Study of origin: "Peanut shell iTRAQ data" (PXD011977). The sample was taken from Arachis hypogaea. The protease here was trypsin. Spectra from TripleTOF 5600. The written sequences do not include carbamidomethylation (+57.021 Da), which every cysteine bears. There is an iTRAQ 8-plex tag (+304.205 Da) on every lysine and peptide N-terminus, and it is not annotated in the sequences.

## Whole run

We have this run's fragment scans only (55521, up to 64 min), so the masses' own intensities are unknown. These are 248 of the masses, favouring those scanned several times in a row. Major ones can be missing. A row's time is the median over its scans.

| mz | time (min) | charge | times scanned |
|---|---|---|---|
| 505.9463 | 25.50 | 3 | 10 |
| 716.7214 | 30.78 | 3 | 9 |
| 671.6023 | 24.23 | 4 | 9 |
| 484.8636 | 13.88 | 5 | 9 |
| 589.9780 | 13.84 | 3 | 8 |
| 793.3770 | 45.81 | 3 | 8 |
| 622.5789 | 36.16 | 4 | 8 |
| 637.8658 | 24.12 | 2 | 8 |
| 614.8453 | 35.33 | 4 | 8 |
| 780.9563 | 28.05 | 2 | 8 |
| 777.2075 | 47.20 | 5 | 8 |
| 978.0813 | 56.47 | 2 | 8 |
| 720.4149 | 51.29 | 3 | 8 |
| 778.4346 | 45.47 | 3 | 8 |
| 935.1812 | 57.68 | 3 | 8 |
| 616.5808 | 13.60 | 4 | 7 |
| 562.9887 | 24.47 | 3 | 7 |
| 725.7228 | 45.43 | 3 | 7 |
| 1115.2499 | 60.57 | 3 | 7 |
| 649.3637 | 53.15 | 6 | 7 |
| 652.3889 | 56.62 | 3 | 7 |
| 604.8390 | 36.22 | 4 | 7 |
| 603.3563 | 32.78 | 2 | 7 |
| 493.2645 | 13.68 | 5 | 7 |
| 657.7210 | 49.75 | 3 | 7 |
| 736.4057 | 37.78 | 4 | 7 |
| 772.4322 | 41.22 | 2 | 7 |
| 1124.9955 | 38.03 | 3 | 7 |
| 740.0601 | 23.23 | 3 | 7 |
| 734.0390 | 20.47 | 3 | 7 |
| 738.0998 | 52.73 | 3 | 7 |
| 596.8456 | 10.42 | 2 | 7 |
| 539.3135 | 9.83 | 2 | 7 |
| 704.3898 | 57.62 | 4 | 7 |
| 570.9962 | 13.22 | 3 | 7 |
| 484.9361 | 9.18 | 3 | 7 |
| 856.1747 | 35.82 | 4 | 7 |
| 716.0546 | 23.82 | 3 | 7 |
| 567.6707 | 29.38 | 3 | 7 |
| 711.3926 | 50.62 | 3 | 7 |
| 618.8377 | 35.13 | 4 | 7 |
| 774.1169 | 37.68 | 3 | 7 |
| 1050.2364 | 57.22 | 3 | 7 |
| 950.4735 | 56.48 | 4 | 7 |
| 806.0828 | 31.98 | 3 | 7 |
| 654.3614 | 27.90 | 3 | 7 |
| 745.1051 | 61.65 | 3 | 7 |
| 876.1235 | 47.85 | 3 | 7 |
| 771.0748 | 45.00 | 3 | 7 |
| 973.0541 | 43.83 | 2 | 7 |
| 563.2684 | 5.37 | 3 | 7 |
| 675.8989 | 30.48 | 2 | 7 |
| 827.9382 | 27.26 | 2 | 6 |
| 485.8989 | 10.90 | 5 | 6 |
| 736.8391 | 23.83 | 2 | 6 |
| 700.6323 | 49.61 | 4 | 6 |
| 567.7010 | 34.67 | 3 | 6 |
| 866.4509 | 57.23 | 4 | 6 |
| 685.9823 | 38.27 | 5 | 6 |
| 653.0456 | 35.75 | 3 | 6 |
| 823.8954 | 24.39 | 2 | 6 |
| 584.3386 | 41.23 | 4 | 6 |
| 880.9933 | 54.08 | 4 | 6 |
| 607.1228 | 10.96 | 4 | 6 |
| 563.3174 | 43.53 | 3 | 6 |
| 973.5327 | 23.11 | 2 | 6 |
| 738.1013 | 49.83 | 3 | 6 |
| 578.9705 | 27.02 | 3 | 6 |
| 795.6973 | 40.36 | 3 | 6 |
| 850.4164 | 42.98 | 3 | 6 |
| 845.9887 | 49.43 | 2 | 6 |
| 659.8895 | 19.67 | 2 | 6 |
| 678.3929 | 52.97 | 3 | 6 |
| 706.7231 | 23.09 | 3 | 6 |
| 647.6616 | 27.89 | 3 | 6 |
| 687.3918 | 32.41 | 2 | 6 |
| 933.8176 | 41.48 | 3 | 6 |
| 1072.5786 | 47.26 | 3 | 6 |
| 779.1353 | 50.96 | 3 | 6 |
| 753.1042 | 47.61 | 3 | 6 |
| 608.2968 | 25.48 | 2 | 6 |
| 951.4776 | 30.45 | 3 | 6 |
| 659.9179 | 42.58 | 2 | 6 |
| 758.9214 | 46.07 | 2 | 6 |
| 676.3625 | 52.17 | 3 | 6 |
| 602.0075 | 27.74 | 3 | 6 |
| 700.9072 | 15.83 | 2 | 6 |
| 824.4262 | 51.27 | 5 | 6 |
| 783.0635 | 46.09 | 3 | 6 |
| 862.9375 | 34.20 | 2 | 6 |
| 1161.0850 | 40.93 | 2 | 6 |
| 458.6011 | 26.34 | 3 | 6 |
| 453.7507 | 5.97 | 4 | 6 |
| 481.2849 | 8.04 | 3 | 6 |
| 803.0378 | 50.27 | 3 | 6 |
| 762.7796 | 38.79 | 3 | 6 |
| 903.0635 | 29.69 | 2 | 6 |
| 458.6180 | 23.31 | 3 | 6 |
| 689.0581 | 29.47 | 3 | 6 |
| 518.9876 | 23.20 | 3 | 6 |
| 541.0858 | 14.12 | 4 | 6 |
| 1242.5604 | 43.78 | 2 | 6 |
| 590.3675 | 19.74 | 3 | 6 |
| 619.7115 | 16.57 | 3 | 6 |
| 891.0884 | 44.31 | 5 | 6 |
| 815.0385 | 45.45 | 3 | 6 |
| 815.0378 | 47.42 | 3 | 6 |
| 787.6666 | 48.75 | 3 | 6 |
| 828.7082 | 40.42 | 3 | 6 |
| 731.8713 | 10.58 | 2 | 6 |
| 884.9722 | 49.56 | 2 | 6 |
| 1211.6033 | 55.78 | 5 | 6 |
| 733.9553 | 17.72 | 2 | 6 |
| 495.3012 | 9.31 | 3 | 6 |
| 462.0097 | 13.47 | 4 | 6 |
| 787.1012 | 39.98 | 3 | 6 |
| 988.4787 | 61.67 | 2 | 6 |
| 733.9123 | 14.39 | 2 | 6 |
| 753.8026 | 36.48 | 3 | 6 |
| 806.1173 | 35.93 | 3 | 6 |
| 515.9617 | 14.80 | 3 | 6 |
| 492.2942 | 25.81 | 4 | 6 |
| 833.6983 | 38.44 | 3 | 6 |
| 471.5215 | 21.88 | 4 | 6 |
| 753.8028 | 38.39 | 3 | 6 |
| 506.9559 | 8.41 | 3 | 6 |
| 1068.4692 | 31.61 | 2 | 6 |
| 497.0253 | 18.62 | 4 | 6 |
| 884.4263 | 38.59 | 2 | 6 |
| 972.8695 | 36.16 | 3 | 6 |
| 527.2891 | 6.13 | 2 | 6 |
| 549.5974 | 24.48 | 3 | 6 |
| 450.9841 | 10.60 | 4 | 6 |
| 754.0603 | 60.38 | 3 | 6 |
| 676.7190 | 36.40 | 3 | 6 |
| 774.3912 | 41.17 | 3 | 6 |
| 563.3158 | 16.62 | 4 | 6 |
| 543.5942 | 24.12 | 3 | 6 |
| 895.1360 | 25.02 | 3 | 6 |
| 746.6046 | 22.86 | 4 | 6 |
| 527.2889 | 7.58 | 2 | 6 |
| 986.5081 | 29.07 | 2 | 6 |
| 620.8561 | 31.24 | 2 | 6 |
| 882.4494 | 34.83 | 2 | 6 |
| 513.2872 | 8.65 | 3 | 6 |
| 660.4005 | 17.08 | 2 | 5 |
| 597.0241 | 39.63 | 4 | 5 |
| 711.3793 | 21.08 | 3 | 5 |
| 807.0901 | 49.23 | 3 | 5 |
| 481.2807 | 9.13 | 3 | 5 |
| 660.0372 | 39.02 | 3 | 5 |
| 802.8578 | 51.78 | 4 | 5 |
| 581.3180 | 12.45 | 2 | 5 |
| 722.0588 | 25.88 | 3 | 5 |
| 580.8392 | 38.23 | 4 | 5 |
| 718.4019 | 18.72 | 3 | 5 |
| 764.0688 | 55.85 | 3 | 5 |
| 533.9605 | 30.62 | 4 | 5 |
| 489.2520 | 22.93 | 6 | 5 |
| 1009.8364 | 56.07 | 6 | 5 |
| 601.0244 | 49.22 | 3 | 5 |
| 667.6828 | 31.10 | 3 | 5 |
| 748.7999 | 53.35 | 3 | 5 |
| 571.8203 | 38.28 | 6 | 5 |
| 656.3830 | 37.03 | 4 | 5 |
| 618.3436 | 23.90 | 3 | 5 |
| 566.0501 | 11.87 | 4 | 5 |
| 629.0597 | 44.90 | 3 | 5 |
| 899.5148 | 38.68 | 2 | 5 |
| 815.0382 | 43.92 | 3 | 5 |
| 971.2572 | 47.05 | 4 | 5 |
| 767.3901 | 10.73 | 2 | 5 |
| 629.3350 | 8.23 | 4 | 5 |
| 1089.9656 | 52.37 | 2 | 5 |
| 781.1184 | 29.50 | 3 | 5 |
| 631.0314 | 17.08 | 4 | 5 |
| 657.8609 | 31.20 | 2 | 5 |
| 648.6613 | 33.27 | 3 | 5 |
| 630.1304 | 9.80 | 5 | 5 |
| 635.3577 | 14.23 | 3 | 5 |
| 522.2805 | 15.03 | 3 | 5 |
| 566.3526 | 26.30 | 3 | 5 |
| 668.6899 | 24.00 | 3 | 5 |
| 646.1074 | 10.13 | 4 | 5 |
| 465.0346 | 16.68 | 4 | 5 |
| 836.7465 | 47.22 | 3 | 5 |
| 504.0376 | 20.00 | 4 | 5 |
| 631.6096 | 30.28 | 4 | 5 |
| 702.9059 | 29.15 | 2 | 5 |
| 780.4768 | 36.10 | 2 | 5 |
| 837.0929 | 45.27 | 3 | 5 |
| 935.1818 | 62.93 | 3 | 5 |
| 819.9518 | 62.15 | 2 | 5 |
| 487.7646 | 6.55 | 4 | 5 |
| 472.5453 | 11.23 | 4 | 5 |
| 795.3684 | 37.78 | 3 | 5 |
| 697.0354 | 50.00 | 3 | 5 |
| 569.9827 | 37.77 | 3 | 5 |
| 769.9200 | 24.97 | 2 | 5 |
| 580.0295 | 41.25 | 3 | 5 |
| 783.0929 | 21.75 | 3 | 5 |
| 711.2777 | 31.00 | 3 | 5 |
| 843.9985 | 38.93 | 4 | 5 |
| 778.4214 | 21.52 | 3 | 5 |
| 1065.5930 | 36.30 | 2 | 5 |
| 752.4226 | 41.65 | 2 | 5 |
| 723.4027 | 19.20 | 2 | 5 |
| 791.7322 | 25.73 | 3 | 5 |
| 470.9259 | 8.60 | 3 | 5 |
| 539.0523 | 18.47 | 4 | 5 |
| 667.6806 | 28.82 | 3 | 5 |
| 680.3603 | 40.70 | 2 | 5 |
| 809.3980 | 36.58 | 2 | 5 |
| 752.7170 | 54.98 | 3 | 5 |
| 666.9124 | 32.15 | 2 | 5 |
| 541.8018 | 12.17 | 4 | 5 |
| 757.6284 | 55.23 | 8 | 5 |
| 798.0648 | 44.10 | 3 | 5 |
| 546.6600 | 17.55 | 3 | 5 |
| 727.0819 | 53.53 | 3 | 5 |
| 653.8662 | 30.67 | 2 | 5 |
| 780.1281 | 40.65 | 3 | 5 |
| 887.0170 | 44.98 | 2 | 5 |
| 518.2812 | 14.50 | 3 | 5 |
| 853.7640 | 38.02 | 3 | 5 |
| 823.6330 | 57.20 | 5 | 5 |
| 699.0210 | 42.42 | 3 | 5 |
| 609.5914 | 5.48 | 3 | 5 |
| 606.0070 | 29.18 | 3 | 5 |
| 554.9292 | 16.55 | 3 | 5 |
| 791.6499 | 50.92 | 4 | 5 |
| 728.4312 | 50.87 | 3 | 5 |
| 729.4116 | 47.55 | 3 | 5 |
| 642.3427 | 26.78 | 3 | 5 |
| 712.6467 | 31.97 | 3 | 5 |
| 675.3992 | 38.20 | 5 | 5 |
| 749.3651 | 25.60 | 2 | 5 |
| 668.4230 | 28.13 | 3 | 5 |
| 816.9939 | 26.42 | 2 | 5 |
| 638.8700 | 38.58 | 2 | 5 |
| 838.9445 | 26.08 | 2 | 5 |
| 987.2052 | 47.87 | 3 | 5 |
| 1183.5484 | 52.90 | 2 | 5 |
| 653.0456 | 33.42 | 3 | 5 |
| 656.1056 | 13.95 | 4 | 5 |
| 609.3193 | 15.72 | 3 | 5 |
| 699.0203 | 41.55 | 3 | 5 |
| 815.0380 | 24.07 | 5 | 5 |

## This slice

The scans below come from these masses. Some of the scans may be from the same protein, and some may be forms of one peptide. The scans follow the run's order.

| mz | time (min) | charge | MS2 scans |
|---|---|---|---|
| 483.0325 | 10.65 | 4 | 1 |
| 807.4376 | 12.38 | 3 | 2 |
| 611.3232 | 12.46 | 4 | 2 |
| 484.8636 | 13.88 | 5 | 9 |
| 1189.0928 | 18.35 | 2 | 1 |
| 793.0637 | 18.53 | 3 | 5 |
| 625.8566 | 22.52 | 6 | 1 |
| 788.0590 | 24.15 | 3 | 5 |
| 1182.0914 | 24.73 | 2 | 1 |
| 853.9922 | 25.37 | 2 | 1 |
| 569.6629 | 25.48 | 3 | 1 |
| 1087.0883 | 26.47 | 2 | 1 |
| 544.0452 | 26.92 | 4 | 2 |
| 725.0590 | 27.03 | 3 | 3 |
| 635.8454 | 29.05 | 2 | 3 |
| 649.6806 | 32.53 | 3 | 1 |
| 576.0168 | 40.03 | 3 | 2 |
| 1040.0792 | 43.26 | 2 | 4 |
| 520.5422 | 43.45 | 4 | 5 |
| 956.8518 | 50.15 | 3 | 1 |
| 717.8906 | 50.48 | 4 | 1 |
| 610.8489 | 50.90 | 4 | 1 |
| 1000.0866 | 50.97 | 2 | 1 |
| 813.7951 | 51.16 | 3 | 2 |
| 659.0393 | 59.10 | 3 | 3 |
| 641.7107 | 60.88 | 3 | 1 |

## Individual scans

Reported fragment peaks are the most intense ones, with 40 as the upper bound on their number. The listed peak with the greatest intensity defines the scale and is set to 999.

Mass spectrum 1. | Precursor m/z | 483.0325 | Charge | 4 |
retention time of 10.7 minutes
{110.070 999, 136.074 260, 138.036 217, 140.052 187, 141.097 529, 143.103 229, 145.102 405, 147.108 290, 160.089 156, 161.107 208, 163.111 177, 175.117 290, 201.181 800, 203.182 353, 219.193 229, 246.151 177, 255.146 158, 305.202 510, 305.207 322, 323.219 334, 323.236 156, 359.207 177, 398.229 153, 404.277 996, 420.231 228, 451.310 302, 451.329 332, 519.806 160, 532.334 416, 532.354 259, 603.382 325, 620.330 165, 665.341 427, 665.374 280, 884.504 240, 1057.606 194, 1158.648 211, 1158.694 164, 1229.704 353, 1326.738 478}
Peak assignments:
mz,ion
175.117,y1
359.207,y3
1057.606,y10
1158.648,y11
1229.704,y12
1326.738,y13
404.277,b1
532.334,b2
603.382,b3
884.504,y8-NH3
305.207,whole tag
Top candidate: VQAPATGVTVSVRPSR (very high, 99%)

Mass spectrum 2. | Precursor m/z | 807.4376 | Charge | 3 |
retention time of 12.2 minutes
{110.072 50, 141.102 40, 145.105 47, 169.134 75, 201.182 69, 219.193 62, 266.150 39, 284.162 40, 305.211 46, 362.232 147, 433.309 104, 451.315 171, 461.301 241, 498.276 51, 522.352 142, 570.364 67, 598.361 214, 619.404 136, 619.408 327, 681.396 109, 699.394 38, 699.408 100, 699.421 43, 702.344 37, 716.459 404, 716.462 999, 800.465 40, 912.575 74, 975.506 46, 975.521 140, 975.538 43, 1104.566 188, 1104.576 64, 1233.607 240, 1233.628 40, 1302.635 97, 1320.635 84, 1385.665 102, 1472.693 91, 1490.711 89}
Peak assignments:
mz,ion
451.315,y1
522.352,y2
619.408,y3
716.462,y4
912.575,y6
362.232,b1
461.301,b2
598.361,b3
699.408,b4
975.521,b6
1104.566,b7
1233.607,b8
1320.635,b9
699.421,y4-NH3
681.396,b4-H2O
1302.635,b9-H2O
702.344,b10-H2O^2
1490.711,b11-H2O
433.309,a2
570.364,a3
266.150,int(PPA)
284.162,int(SPV)
110.072,imm. H
305.211,whole tag
Top candidate: GVHTFEEESTSPVPPAK (very high, 99%)

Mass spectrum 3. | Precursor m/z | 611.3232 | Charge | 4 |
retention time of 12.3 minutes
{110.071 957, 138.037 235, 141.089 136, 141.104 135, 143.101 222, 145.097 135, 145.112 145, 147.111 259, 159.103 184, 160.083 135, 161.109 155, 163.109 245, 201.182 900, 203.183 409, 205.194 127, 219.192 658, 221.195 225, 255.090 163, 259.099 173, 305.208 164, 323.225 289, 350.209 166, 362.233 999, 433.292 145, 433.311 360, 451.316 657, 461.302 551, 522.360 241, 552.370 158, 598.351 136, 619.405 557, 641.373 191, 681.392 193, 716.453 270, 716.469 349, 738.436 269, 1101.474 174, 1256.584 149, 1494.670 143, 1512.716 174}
Against scan 2, the neutral mass is about 21.97 Da heavier. The peaks in common include that scan's b1, b2, b3, y1, y2, y3 and y4.
Peak assignments:
mz,ion
451.316,y1
522.360,y2
619.405,y3
716.453,y4
362.233,b1
461.302,b2
598.351,b3
350.209,b4^2
681.392,b4-H2O
1512.716,b11-H2O
433.311,a2
110.071,imm. H
Top candidate: GVHTFEEESTSPVPPAK with a sodium ion in place of a proton (+21.982 Da) (unlocalised) (high, 90%)

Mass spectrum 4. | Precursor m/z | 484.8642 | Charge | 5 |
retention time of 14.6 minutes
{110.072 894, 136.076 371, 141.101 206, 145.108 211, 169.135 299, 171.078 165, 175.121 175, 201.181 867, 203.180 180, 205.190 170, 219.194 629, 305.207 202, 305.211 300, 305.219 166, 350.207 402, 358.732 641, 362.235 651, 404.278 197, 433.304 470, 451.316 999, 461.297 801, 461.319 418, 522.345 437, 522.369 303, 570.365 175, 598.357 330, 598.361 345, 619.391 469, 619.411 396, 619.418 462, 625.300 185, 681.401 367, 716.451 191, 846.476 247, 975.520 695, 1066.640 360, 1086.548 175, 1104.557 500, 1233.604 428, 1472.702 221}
The same neutral mass as scan 2, at another charge, but 2 min later. The peaks in common include that scan's b3, b6, b7, b8, y1, y2, y3 and y4.
Peak assignments:
mz,ion
451.316,y1
522.345,y2
619.411,y3
716.451,y4
358.732,y4^2
362.235,b1
461.297,b2
598.361,b3
350.207,b4^2
846.476,b5
975.520,b6
1104.557,b7
1233.604,b8
681.401,b4-H2O
1086.548,b7-H2O
433.304,a2
570.365,a3
110.072,imm. H
305.211,whole tag
Top candidate: GVHTFEEESTSPVPPAK (very high, 99%)

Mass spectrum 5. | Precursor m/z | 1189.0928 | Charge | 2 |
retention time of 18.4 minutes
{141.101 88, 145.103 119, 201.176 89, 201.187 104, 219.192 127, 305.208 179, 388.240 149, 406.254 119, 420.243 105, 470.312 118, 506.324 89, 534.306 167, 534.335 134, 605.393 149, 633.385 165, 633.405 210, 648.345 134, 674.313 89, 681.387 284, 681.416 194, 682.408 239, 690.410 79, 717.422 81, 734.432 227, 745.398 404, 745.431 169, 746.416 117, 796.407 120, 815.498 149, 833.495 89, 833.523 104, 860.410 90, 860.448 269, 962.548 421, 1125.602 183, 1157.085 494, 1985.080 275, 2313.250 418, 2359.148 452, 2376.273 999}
Peak assignments:
mz,ion
470.312,y4
745.398,y7
406.254,b1
633.385,b3
734.432,b4
833.495,b5
962.548,b6
1125.602,b7
815.498,b5-H2O
506.324,a2
605.393,a3
1157.085,prec-CH4SO^2
305.208,whole tag
Top candidate: TQVTVEYYNDN(deam)GAM(ox)VPVR (high, 90%)

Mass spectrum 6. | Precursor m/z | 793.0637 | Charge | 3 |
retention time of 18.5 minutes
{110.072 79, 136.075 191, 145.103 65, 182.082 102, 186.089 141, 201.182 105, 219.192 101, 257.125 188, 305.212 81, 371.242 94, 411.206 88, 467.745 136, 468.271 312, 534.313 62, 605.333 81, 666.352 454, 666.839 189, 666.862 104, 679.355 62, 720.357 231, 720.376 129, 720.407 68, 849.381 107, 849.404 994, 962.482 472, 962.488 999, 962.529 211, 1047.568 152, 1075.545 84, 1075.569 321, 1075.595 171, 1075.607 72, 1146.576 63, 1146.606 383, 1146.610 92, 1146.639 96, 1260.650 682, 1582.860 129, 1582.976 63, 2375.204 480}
Peak assignments: no assignments
Top candidate: unknown

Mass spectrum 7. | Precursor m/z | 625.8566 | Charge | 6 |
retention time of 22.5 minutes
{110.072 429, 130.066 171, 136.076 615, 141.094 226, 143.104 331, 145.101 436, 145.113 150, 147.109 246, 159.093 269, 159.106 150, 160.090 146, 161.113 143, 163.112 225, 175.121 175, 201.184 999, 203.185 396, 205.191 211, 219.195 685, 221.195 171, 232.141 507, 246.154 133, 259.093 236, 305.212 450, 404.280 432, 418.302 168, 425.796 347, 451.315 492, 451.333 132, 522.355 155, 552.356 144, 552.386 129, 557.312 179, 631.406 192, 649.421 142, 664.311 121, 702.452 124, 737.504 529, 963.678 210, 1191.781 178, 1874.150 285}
Peak assignments:
mz,ion
451.315,y1
552.356,y2
649.421,y3
737.504,b1
425.796,b2^2
963.678,b3
1191.781,b5
631.406,y3-H2O
110.072,imm. H
136.076,imm. Y
159.093,imm. W
305.212,whole tag
Top candidate: KIIIDTYGGWGAHGGGAFSGKDPTK (high, 90%)

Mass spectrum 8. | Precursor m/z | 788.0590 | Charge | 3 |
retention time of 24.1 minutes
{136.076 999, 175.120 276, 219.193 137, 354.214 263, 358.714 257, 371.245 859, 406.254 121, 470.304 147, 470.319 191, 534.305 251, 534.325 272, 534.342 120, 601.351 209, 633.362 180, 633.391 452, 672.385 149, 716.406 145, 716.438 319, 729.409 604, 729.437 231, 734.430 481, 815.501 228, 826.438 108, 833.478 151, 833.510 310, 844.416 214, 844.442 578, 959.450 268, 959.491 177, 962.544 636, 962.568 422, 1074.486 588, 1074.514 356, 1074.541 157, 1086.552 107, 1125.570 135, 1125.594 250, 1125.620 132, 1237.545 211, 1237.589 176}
Against scan 5, this peptide measures about 15.02 Da lighter. Recurring here: that scan's b1, b3, b4, b5, b6, b7 and y4.
Peak assignments:
mz,ion
175.120,y1
371.245,y3
470.304,y4
601.351,y5
672.385,y6
729.409,y7
844.442,y8
959.450,y9
1074.486,y10
1237.545,y11
406.254,b1
534.325,b2
633.391,b3
734.430,b4
833.510,b5
962.544,b6
1125.620,b7
354.214,y3-NH3
716.438,b4-H2O
815.501,b5-H2O
136.076,imm. Y
Top candidate: TQVTVEYYN(deam)DN(deam)GAMVPVR (very high, 98%)

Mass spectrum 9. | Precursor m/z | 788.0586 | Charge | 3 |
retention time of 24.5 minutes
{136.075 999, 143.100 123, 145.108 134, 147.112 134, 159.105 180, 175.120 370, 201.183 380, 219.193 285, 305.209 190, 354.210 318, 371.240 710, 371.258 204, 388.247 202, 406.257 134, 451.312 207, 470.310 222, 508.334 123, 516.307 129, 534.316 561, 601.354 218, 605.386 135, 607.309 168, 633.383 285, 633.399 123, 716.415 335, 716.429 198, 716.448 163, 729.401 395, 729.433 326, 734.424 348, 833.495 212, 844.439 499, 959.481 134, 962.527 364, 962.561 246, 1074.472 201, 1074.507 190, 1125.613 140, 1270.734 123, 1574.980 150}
The same precursor as scan 8 and at about the same time. The peaks in common include that scan's b7, y1, y3, y4, y5, y7, y8 and y10.
Peak assignments:
mz,ion
175.120,y1
371.240,y3
470.310,y4
601.354,y5
729.401,y7
844.439,y8
959.481,y9
1074.472,y10
406.257,b1
534.316,b2
633.383,b3
734.424,b4
833.495,b5
962.561,b6
1125.613,b7
354.210,y3-NH3
516.307,b2-H2O
716.429,b4-H2O
605.386,a3
136.075,imm. Y
Top candidate: TQVTVEYYN(deam)DN(deam)GAMVPVR (moderate, 80%) / TQVTVEYYNDN(deam)GAMVPVR via the M+1 peak (very low, 10%)

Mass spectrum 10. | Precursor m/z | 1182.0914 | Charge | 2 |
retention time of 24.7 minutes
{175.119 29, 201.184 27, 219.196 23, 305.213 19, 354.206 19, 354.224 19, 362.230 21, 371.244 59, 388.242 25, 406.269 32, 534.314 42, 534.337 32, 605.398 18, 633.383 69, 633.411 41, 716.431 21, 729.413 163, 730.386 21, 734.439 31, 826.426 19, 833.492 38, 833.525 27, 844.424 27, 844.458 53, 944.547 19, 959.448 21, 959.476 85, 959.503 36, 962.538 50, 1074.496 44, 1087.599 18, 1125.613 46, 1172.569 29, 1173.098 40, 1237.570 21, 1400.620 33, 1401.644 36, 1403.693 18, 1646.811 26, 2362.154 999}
Peak assignments:
mz,ion
175.119,y1
371.244,y3
729.413,y7
844.424,y8
959.448,y9
534.314,b2
633.383,b3
734.439,b4
833.492,b5
962.538,b6
1125.613,b7
354.206,y3-NH3
716.431,b4-H2O
944.547,b6-H2O
605.398,a3
1172.569,prec-NH3^2
305.213,whole tag
Top candidate: TQVTVEYYNDN(deam)GAMVPVR via the M+2 peak (high, 90%)

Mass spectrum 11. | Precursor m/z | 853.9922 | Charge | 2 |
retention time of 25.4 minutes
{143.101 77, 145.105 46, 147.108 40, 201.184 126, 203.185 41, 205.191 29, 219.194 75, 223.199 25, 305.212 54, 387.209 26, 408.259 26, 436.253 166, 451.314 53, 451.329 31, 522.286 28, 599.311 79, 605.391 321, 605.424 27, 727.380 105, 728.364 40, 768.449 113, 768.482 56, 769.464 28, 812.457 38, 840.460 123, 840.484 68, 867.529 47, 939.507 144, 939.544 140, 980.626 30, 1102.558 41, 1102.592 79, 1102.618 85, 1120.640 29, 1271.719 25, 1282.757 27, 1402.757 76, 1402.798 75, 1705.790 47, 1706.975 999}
Peak assignments:
mz,ion
451.314,y1
605.391,y3
768.449,y4
867.529,y5
980.626,y6
1271.719,y8
436.253,b1
599.311,b2
727.380,b3
840.460,b4
939.544,b5
1102.592,b6
408.259,a1
1706.975,prec
305.212,whole tag
Top candidate: MYQLVYPGK (very high, 99%)

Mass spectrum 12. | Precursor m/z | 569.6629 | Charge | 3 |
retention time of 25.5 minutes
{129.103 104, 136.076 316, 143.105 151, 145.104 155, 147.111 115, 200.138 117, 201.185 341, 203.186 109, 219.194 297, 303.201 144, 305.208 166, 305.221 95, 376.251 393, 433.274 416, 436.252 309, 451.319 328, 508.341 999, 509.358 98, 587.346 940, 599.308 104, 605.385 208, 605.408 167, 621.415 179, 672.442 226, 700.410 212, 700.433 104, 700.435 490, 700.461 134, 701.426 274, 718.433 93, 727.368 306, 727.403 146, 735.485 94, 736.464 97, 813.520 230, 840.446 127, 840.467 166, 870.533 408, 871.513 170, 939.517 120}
Same neutral mass as scan 11, at another charge and at about the same time. The peaks in common include that scan's b1, b2, b3, b4, y1 and y3.
Peak assignments:
mz,ion
451.319,y1
508.341,y2
605.385,y3
303.201,y3^2
436.252,b1
599.308,b2
727.368,b3
840.467,b4
939.517,b5
136.076,imm. Y
Top candidate: MYQLVYPGK (very high, 99%)

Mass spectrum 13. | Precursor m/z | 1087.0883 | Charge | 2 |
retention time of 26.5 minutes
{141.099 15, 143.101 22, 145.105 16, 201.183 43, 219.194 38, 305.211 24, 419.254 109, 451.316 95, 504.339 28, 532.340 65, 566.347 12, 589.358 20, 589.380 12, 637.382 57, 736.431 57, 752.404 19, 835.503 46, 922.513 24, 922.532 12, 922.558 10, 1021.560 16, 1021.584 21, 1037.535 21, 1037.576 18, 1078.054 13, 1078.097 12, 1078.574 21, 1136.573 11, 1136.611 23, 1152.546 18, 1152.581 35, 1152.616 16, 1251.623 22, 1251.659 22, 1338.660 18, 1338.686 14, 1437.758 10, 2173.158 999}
Peak assignments:
mz,ion
451.316,y1
566.347,y2
637.382,y3
752.404,y4
922.513,y6
1021.584,y7
1136.611,y8
1251.623,y9
1338.660,y10
1437.758,y11
419.254,b1
532.340,b2
589.358,b3
736.431,b4
835.503,b5
922.532,b6
1037.576,b7
1152.581,b8
1251.659,b9
504.339,a2
1078.097,prec-H2O^2
1078.574,prec-NH3^2
2173.158,prec
305.211,whole tag
Top candidate: NIGFVSDDVGLDADK (very high, 99%)

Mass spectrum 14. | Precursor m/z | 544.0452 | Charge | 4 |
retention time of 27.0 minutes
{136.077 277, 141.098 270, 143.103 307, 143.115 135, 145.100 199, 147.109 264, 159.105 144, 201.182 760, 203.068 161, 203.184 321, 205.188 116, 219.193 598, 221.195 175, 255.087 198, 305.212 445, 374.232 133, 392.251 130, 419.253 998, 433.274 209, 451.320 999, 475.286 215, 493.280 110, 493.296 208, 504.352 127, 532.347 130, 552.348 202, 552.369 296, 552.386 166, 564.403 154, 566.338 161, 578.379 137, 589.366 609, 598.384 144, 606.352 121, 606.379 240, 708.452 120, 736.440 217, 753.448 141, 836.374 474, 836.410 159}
The same neutral mass as scan 13, at another charge. Shared peaks include scan 13's b1, b2, b3, b4, y1 and y2.
Peak assignments:
mz,ion
451.320,y1
566.338,y2
419.253,b1
532.347,b2
589.366,b3
736.440,b4
504.352,a2
305.212,whole tag
Top candidate: NIGFVSDDVGLDADK (high, 90%)

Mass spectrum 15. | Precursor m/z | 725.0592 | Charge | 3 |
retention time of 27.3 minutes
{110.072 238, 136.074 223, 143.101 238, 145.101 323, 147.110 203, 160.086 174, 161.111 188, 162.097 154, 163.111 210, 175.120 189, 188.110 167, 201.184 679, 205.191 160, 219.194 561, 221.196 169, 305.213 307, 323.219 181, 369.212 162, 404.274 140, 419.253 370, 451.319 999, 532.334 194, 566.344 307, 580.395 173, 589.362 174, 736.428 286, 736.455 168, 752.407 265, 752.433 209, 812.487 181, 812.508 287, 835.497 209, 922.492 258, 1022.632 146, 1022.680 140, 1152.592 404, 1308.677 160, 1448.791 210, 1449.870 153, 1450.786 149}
Same neutral mass as scan 14, at another charge and at about the same time. Shared peaks include scan 14's b1, b2, b3, b4, y1 and y2.
Peak assignments:
mz,ion
451.319,y1
566.344,y2
752.407,y4
419.253,b1
532.334,b2
589.362,b3
736.428,b4
835.497,b5
1152.592,b8
1308.677,b10
305.213,whole tag
Top candidate: NIGFVSDDVGLDADK (very high, 99%)

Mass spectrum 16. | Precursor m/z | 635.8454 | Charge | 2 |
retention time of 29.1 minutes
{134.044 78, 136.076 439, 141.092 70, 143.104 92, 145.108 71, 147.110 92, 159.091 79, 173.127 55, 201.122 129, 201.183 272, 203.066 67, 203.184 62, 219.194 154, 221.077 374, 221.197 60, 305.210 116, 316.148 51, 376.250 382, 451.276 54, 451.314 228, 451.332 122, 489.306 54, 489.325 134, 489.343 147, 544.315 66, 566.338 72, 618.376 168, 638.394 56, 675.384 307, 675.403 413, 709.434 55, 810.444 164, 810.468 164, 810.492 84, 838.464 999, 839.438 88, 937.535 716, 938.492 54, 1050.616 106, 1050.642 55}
Peak assignments:
mz,ion
134.044,y1
221.077,y2
376.250,b1
489.325,b2
618.376,b3
675.403,b4
838.464,b5
937.535,b6
1050.616,b7
203.066,y2-H2O
316.148,y3-H2O
810.468,a5
173.127,int(LS-CO)
201.122,int(LS)
136.076,imm. Y
Top candidate: AIEGYVLSN(deam) (very high, 99%)

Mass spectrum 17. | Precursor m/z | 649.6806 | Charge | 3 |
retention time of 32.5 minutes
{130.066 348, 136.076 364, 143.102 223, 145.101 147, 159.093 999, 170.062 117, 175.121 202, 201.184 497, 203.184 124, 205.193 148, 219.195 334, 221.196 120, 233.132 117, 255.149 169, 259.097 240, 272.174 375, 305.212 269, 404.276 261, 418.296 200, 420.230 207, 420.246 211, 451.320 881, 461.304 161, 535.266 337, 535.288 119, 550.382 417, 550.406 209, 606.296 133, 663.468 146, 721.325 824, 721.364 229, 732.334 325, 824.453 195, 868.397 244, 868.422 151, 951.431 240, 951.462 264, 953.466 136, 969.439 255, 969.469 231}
Peak assignments:
mz,ion
451.320,y1
550.382,y2
663.468,y3
420.246,b1
535.266,b2
606.296,b3
721.325,b4
868.397,b5
969.439,b6
951.431,b6-H2O
159.093,imm. W
305.212,whole tag
Top candidate: DDADFTWEIVK (very high, 99%)

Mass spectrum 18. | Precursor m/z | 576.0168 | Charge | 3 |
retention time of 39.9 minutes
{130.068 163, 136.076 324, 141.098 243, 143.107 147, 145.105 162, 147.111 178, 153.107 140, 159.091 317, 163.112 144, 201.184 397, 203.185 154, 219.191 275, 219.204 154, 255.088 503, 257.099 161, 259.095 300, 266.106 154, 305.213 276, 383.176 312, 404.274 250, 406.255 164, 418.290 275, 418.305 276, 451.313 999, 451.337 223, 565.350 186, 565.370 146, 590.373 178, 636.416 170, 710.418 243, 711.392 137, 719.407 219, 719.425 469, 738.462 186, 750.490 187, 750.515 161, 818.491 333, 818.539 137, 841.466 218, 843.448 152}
Peak assignments:
mz,ion
451.313,y1
406.255,b1
590.373,b3
719.425,b4
818.491,b5
159.091,imm. W
Top candidate: TLAEVVATWK (very high, 99%)

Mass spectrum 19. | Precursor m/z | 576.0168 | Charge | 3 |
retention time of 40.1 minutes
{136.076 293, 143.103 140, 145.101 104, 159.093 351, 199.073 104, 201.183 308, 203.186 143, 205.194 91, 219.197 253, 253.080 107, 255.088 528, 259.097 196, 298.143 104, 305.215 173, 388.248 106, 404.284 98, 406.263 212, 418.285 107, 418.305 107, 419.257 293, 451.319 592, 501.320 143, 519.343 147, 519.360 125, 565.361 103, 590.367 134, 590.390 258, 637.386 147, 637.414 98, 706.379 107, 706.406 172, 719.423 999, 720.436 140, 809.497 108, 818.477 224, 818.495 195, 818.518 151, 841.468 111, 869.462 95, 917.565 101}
Same precursor as scan 18 and at about the same time. Shared peaks include that scan's b1, b4, b5 and y1.
Peak assignments:
mz,ion
451.319,y1
637.386,y2
809.497,y4
406.263,b1
519.343,b2
590.390,b3
719.423,b4
818.495,b5
917.565,b6
720.436,y3-H2O
159.093,imm. W
305.215,whole tag
Top candidate: TLAEVVATWK (very high, 99%)

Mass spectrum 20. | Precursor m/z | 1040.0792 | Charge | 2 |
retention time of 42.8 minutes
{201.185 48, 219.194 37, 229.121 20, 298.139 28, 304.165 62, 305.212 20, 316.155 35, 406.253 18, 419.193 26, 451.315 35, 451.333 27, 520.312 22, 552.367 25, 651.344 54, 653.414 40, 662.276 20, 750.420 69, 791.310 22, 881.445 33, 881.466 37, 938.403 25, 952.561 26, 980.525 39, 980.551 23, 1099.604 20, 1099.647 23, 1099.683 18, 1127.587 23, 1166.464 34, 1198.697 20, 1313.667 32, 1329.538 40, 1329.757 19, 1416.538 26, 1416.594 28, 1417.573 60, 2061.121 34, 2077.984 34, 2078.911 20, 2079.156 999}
Peak assignments:
mz,ion
451.315,y1
552.367,y2
653.414,y3
952.561,y6
1099.647,y7
1198.697,y8
1329.757,y9
406.253,b1
520.312,b2
651.344,b3
750.420,b4
881.445,b5
980.525,b6
1127.587,b7
1313.667,b9
2079.156,prec
304.165,int(VFG)
305.212,whole tag
Top candidate: TNMVMVFGEITTK (very high, 99%)

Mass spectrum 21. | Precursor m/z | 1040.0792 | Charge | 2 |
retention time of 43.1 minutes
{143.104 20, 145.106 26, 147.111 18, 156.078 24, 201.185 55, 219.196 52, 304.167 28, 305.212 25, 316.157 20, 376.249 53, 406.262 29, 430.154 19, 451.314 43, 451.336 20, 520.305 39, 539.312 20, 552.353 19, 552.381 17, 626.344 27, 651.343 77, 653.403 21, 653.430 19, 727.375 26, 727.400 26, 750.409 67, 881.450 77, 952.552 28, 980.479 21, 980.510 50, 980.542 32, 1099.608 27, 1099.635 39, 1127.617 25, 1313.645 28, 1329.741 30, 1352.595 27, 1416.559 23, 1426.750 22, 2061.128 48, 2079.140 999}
Same precursor as scan 20 and at about the same time. Recurring here: scan 20's b5, b6, b9, y1, y3, y6, y7 and y9.
Peak assignments:
mz,ion
451.314,y1
653.403,y3
952.552,y6
1099.635,y7
1329.741,y9
406.262,b1
520.305,b2
651.343,b3
750.409,b4
881.450,b5
980.510,b6
1313.645,b9
1426.750,b10
2079.140,prec
304.167,int(VFG)
305.212,whole tag
Top candidate: TNMVMVFGEITTK (very high, 99%)

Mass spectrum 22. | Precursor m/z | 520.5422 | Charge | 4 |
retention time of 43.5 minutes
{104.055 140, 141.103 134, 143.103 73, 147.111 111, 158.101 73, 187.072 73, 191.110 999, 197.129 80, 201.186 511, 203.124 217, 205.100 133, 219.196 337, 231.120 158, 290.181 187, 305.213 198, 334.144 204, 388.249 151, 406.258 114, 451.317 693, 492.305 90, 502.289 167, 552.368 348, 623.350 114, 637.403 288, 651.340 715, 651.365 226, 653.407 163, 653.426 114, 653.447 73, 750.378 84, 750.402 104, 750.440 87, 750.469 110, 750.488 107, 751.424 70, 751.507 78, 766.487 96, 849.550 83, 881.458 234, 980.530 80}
Same neutral mass as scan 20, at another charge. Shared peaks include that scan's b1, b3, b4, b5, b6, y1, y2 and y3.
Peak assignments:
mz,ion
451.317,y1
552.368,y2
653.407,y3
766.487,y4
406.258,b1
651.340,b3
750.402,b4
881.458,b5
980.530,b6
502.289,b2-H2O
492.305,a2
623.350,a3
104.055,imm. M
305.213,whole tag
Top candidate: TNMVMVFGEITTK (very high, 99%)

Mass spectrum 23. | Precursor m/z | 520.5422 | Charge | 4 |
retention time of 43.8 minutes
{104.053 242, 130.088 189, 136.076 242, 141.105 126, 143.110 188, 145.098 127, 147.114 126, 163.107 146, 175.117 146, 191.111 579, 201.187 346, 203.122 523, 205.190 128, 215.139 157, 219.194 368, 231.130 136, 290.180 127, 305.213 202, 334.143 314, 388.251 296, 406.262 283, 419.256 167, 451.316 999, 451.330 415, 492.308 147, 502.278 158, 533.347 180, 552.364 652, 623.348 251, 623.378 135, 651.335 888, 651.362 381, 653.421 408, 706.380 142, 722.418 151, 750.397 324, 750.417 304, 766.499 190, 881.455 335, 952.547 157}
Same precursor as scan 22 and at about the same time. Shared peaks include scan 22's b1, b3, b4, b5, y1, y2, y3 and y4.
Peak assignments:
mz,ion
451.316,y1
552.364,y2
653.421,y3
766.499,y4
952.547,y6
406.262,b1
651.335,b3
750.417,b4
881.455,b5
492.308,a2
623.348,a3
722.418,a4
215.139,int(IT)
334.143,int(FGE)
104.053,imm. M
305.213,whole tag
Top candidate: TNMVMVFGEITTK (very high, 99%)

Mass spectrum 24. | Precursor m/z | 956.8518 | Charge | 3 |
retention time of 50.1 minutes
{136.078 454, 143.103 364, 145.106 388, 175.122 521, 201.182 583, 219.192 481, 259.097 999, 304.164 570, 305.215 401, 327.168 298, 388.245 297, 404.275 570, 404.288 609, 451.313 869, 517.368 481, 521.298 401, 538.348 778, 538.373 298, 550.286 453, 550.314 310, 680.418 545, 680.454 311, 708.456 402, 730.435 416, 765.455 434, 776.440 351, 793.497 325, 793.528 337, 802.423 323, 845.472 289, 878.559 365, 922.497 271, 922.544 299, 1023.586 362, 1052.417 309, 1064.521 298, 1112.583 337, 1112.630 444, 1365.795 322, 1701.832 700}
Peak assignments:
mz,ion
451.313,y1
802.423,y4
1064.521,y6
404.275,b1
680.418,b3
793.497,b4
922.544,b5
1023.586,b6
Top candidate: VLYLETPSSAPTQLFDGYMK (high, 90%)

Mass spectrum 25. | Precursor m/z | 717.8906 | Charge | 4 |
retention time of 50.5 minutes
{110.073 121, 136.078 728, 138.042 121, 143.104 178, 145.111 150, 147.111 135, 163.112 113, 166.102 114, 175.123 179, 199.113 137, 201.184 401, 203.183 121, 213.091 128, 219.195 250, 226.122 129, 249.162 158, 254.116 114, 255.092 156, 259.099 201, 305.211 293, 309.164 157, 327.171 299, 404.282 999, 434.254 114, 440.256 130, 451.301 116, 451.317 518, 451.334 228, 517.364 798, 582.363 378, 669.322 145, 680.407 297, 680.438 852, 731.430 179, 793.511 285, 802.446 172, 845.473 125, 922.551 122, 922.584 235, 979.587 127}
Same neutral mass as scan 24, in a different charge state and at about the same time. Recurring here: scan 24's b1, b4, b5 and y1.
Peak assignments:
mz,ion
451.317,y1
582.363,y2
802.446,y4
404.282,b1
517.364,b2
680.438,b3
793.511,b4
922.551,b5
136.078,imm. Y
305.211,whole tag
Top candidate: VLYLETPSSAPTQLFDGYMK (high, 90%)

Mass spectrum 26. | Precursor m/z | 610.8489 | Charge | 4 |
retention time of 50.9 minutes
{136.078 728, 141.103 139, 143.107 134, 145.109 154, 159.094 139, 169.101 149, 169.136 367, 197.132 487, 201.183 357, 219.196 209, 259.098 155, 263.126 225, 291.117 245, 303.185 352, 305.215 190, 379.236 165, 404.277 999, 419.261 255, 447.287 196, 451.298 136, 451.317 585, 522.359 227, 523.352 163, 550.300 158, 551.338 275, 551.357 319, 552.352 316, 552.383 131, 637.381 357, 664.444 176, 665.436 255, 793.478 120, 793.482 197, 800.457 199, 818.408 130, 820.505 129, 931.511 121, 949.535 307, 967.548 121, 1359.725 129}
Peak assignments:
mz,ion
451.317,y1
522.359,y2
637.381,y3
800.457,y4
1359.725,y9
404.277,b1
551.357,b2
664.444,b3
793.478,b4
967.548,b6
949.535,b6-H2O
523.352,a2
136.078,imm. Y
305.215,whole tag
Top candidate: VFLESSLPVISYYDAK via the M+1 peak (very high, 99%)

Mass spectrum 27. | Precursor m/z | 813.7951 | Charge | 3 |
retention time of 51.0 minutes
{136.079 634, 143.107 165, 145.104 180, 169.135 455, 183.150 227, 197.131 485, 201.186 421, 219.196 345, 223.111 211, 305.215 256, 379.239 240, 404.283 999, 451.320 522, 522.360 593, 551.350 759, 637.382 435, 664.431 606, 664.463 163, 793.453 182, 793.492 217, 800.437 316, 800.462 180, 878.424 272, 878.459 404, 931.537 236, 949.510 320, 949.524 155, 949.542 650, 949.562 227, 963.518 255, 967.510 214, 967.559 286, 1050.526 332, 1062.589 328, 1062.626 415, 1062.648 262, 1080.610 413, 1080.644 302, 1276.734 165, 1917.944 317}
Peak assignments:
mz,ion
451.320,y1
522.360,y2
637.382,y3
800.437,y4
963.518,y5
1050.526,y6
404.283,b1
551.350,b2
664.431,b3
967.559,b6
1080.610,b7
1276.734,b9
949.524,b6-H2O
1062.626,b7-H2O
136.079,imm. Y
305.215,whole tag
Top candidate: VFLESSLPVISYYDAK (very high, 99%)

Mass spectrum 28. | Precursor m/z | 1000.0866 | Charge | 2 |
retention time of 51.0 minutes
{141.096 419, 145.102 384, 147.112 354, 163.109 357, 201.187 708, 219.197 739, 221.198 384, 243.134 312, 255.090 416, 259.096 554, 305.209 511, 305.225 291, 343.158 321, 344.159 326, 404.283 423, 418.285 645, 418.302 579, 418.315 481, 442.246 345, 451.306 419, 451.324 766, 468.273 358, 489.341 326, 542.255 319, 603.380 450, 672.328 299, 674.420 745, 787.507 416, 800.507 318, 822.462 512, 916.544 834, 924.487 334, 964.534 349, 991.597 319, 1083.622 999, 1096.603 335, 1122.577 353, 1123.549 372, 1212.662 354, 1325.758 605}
Peak assignments:
mz,ion
800.507,y7
1083.622,y10
1212.662,y11
1325.758,y12
418.302,b1
489.341,b2
603.380,b3
674.420,b4
787.507,b5
916.544,b6
Top candidate: IANALEPGETVLQALR (high, 90%)

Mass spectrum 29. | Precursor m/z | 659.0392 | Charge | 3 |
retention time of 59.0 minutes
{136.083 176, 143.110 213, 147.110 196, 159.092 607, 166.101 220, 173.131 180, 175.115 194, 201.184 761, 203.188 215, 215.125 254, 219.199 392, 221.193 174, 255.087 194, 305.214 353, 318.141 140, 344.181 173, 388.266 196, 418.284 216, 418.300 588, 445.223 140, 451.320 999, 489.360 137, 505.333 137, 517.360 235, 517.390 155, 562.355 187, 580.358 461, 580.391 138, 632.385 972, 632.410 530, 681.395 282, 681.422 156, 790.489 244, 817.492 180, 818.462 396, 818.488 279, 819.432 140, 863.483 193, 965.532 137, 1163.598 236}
Peak assignments:
mz,ion
451.320,y1
580.358,y2
681.395,y3
418.300,b1
517.360,b2
632.385,b3
818.462,b4
965.532,b5
562.355,y2-H2O
1163.598,b7-H2O
489.360,a2
344.181,int(LTE)
159.092,imm. W
Top candidate: LVDWFESLTEK (very high, 99%)

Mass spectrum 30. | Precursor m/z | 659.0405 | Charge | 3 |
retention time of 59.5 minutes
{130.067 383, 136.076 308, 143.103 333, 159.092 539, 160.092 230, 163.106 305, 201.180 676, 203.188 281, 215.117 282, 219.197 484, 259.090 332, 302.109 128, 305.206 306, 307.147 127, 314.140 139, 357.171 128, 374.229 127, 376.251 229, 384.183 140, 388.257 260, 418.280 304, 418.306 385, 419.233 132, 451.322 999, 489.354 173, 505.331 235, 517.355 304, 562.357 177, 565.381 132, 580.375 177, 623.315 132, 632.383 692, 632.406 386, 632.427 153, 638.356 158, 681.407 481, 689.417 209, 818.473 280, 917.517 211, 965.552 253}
The same precursor as scan 29 and at about the same time. Shared peaks include scan 29's b2, b3, b4, b5, y1 and y3.
Peak assignments:
mz,ion
451.322,y1
681.407,y3
517.355,b2
632.383,b3
818.473,b4
965.552,b5
562.357,y2-H2O
159.092,imm. W
Top candidate: LVDWFESLTEK (very high, 99%)

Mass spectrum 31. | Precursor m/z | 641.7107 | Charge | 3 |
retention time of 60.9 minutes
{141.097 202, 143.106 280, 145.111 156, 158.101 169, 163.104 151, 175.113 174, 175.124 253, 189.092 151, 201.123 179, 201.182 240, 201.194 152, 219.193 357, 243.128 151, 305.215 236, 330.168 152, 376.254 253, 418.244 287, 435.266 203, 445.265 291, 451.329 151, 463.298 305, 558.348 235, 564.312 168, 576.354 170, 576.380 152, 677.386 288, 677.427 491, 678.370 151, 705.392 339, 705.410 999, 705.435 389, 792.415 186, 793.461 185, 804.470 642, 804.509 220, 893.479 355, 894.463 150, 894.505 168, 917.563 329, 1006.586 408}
Peak assignments:
mz,ion
435.266,y3
564.312,y4
677.386,y5
792.415,y6
893.479,y7
376.254,b1
705.410,b4
804.470,b5
917.563,b6
418.244,y3-NH3
445.265,b2-H2O
558.348,b3-H2O
201.123,int(SL)
330.168,int(SLE)
Top candidate: ASLEVLITDLEFLR (very high, 99%)

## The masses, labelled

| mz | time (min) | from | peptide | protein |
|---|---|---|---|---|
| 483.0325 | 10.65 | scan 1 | VQAPATGVTVSVRPSR | Subtilisin-like protease SBT1.6 (A0A445A862) |
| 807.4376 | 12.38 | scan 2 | GVHTFEEESTSPVPPAK | Bet v I/Major latex protein domain-containing protein (A0A444ZFF7) |
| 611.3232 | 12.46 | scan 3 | GVHTFEEESTSPVPPAK plus a sodium ion in place of a proton (+21.982 Da), site not determined | Bet v I/Major latex protein domain-containing protein (A0A444ZFF7) |
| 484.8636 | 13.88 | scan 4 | GVHTFEEESTSPVPPAK | Bet v I/Major latex protein domain-containing protein (A0A444ZFF7) |
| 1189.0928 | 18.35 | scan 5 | TQVTVEYYNDN(deam)GAM(ox)VPVR | S-adenosylmethionine synthase (A0A444YIX8) |
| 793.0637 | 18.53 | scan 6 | unlabelled | - |
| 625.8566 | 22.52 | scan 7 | KIIIDTYGGWGAHGGGAFSGKDPTK | S-adenosylmethionine synthase (A0A444YIX8) |
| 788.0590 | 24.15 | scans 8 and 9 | TQVTVEYYN(deam)DN(deam)GAMVPVR | S-adenosylmethionine synthase (A0A444YIX8) |
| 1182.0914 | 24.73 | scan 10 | TQVTVEYYNDN(deam)GAMVPVR via the M+2 peak | S-adenosylmethionine synthase (A0A444YIX8) |
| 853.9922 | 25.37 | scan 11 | MYQLVYPGK | Subtilisin-like protease SBT1.6 (A0A445A862) |
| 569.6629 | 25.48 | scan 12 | MYQLVYPGK | Subtilisin-like protease SBT1.6 (A0A445A862) |
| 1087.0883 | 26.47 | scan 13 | NIGFVSDDVGLDADK | S-adenosylmethionine synthase (A0A444YIX8) |
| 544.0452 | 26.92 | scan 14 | NIGFVSDDVGLDADK | S-adenosylmethionine synthase (A0A444YIX8) |
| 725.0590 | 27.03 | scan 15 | NIGFVSDDVGLDADK | S-adenosylmethionine synthase (A0A444YIX8) |
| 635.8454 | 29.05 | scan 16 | AIEGYVLSN(deam) | Bet v I/Major latex protein domain-containing protein (A0A444ZFF7) |
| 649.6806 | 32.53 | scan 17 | DDADFTWEIVK | S-adenosylmethionine synthase (A0A444YIX8) |
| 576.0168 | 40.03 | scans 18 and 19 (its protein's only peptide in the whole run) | TLAEVVATWK | Glycosyltransferase (A0A444YTQ8) (rests on one peptide) |
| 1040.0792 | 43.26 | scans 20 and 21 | TNMVMVFGEITTK | S-adenosylmethionine synthase (A0A444YIX8) |
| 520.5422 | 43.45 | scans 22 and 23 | TNMVMVFGEITTK | S-adenosylmethionine synthase (A0A444YIX8) |
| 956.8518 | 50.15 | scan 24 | VLYLETPSSAPTQLFDGYMK | Protein kinase domain-containing protein (A0A444Y0H8) |
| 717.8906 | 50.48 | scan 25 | VLYLETPSSAPTQLFDGYMK | Protein kinase domain-containing protein (A0A444Y0H8) |
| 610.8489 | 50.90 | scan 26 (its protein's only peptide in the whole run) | VFLESSLPVISYYDAK via the M+1 peak | UMP-CMP kinase (A0A445EIY6) (rests on one peptide) |
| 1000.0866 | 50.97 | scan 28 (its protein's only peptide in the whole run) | IANALEPGETVLQALR | OCRE domain-containing protein (A0A444WZ41) (rests on one peptide) |
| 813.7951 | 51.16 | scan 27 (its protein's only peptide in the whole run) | VFLESSLPVISYYDAK | UMP-CMP kinase (A0A445EIY6) (rests on one peptide) |
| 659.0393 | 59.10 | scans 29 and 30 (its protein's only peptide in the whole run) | LVDWFESLTEK | Protein kinase domain-containing protein (A0A444YQJ8) (rests on one peptide) |
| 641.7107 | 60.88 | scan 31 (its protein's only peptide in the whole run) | ASLEVLITDLEFLR | Prefoldin subunit 3 (A0A445AWC4) (rests on one peptide) |

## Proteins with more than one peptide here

- Scans 1, 11 and 12: 2 peptides of Subtilisin-like protease SBT1.6 (Ahy_B03g067950, A0A445A862). These scans cover residues 381-389 and 708-723 of its 779 residues.
- Scans 2, 3, 4 and 16: 2 peptides of Bet v I/Major latex protein domain-containing protein (Ahy_B04g070188, A0A444ZFF7). These scans cover residues 2-18 and 145-153 of its 153 residues.
- Scans 5, 7, 8, 9, 10, 13, 14, 15, 17, 20, 21, 22 and 23: 5 peptides of S-adenosylmethionine synthase (Ahy_B06g080772, A0A444YIX8). These scans cover residues 50-62, 77-91, 172-189, 255-279 and 375-385 of its 394 residues.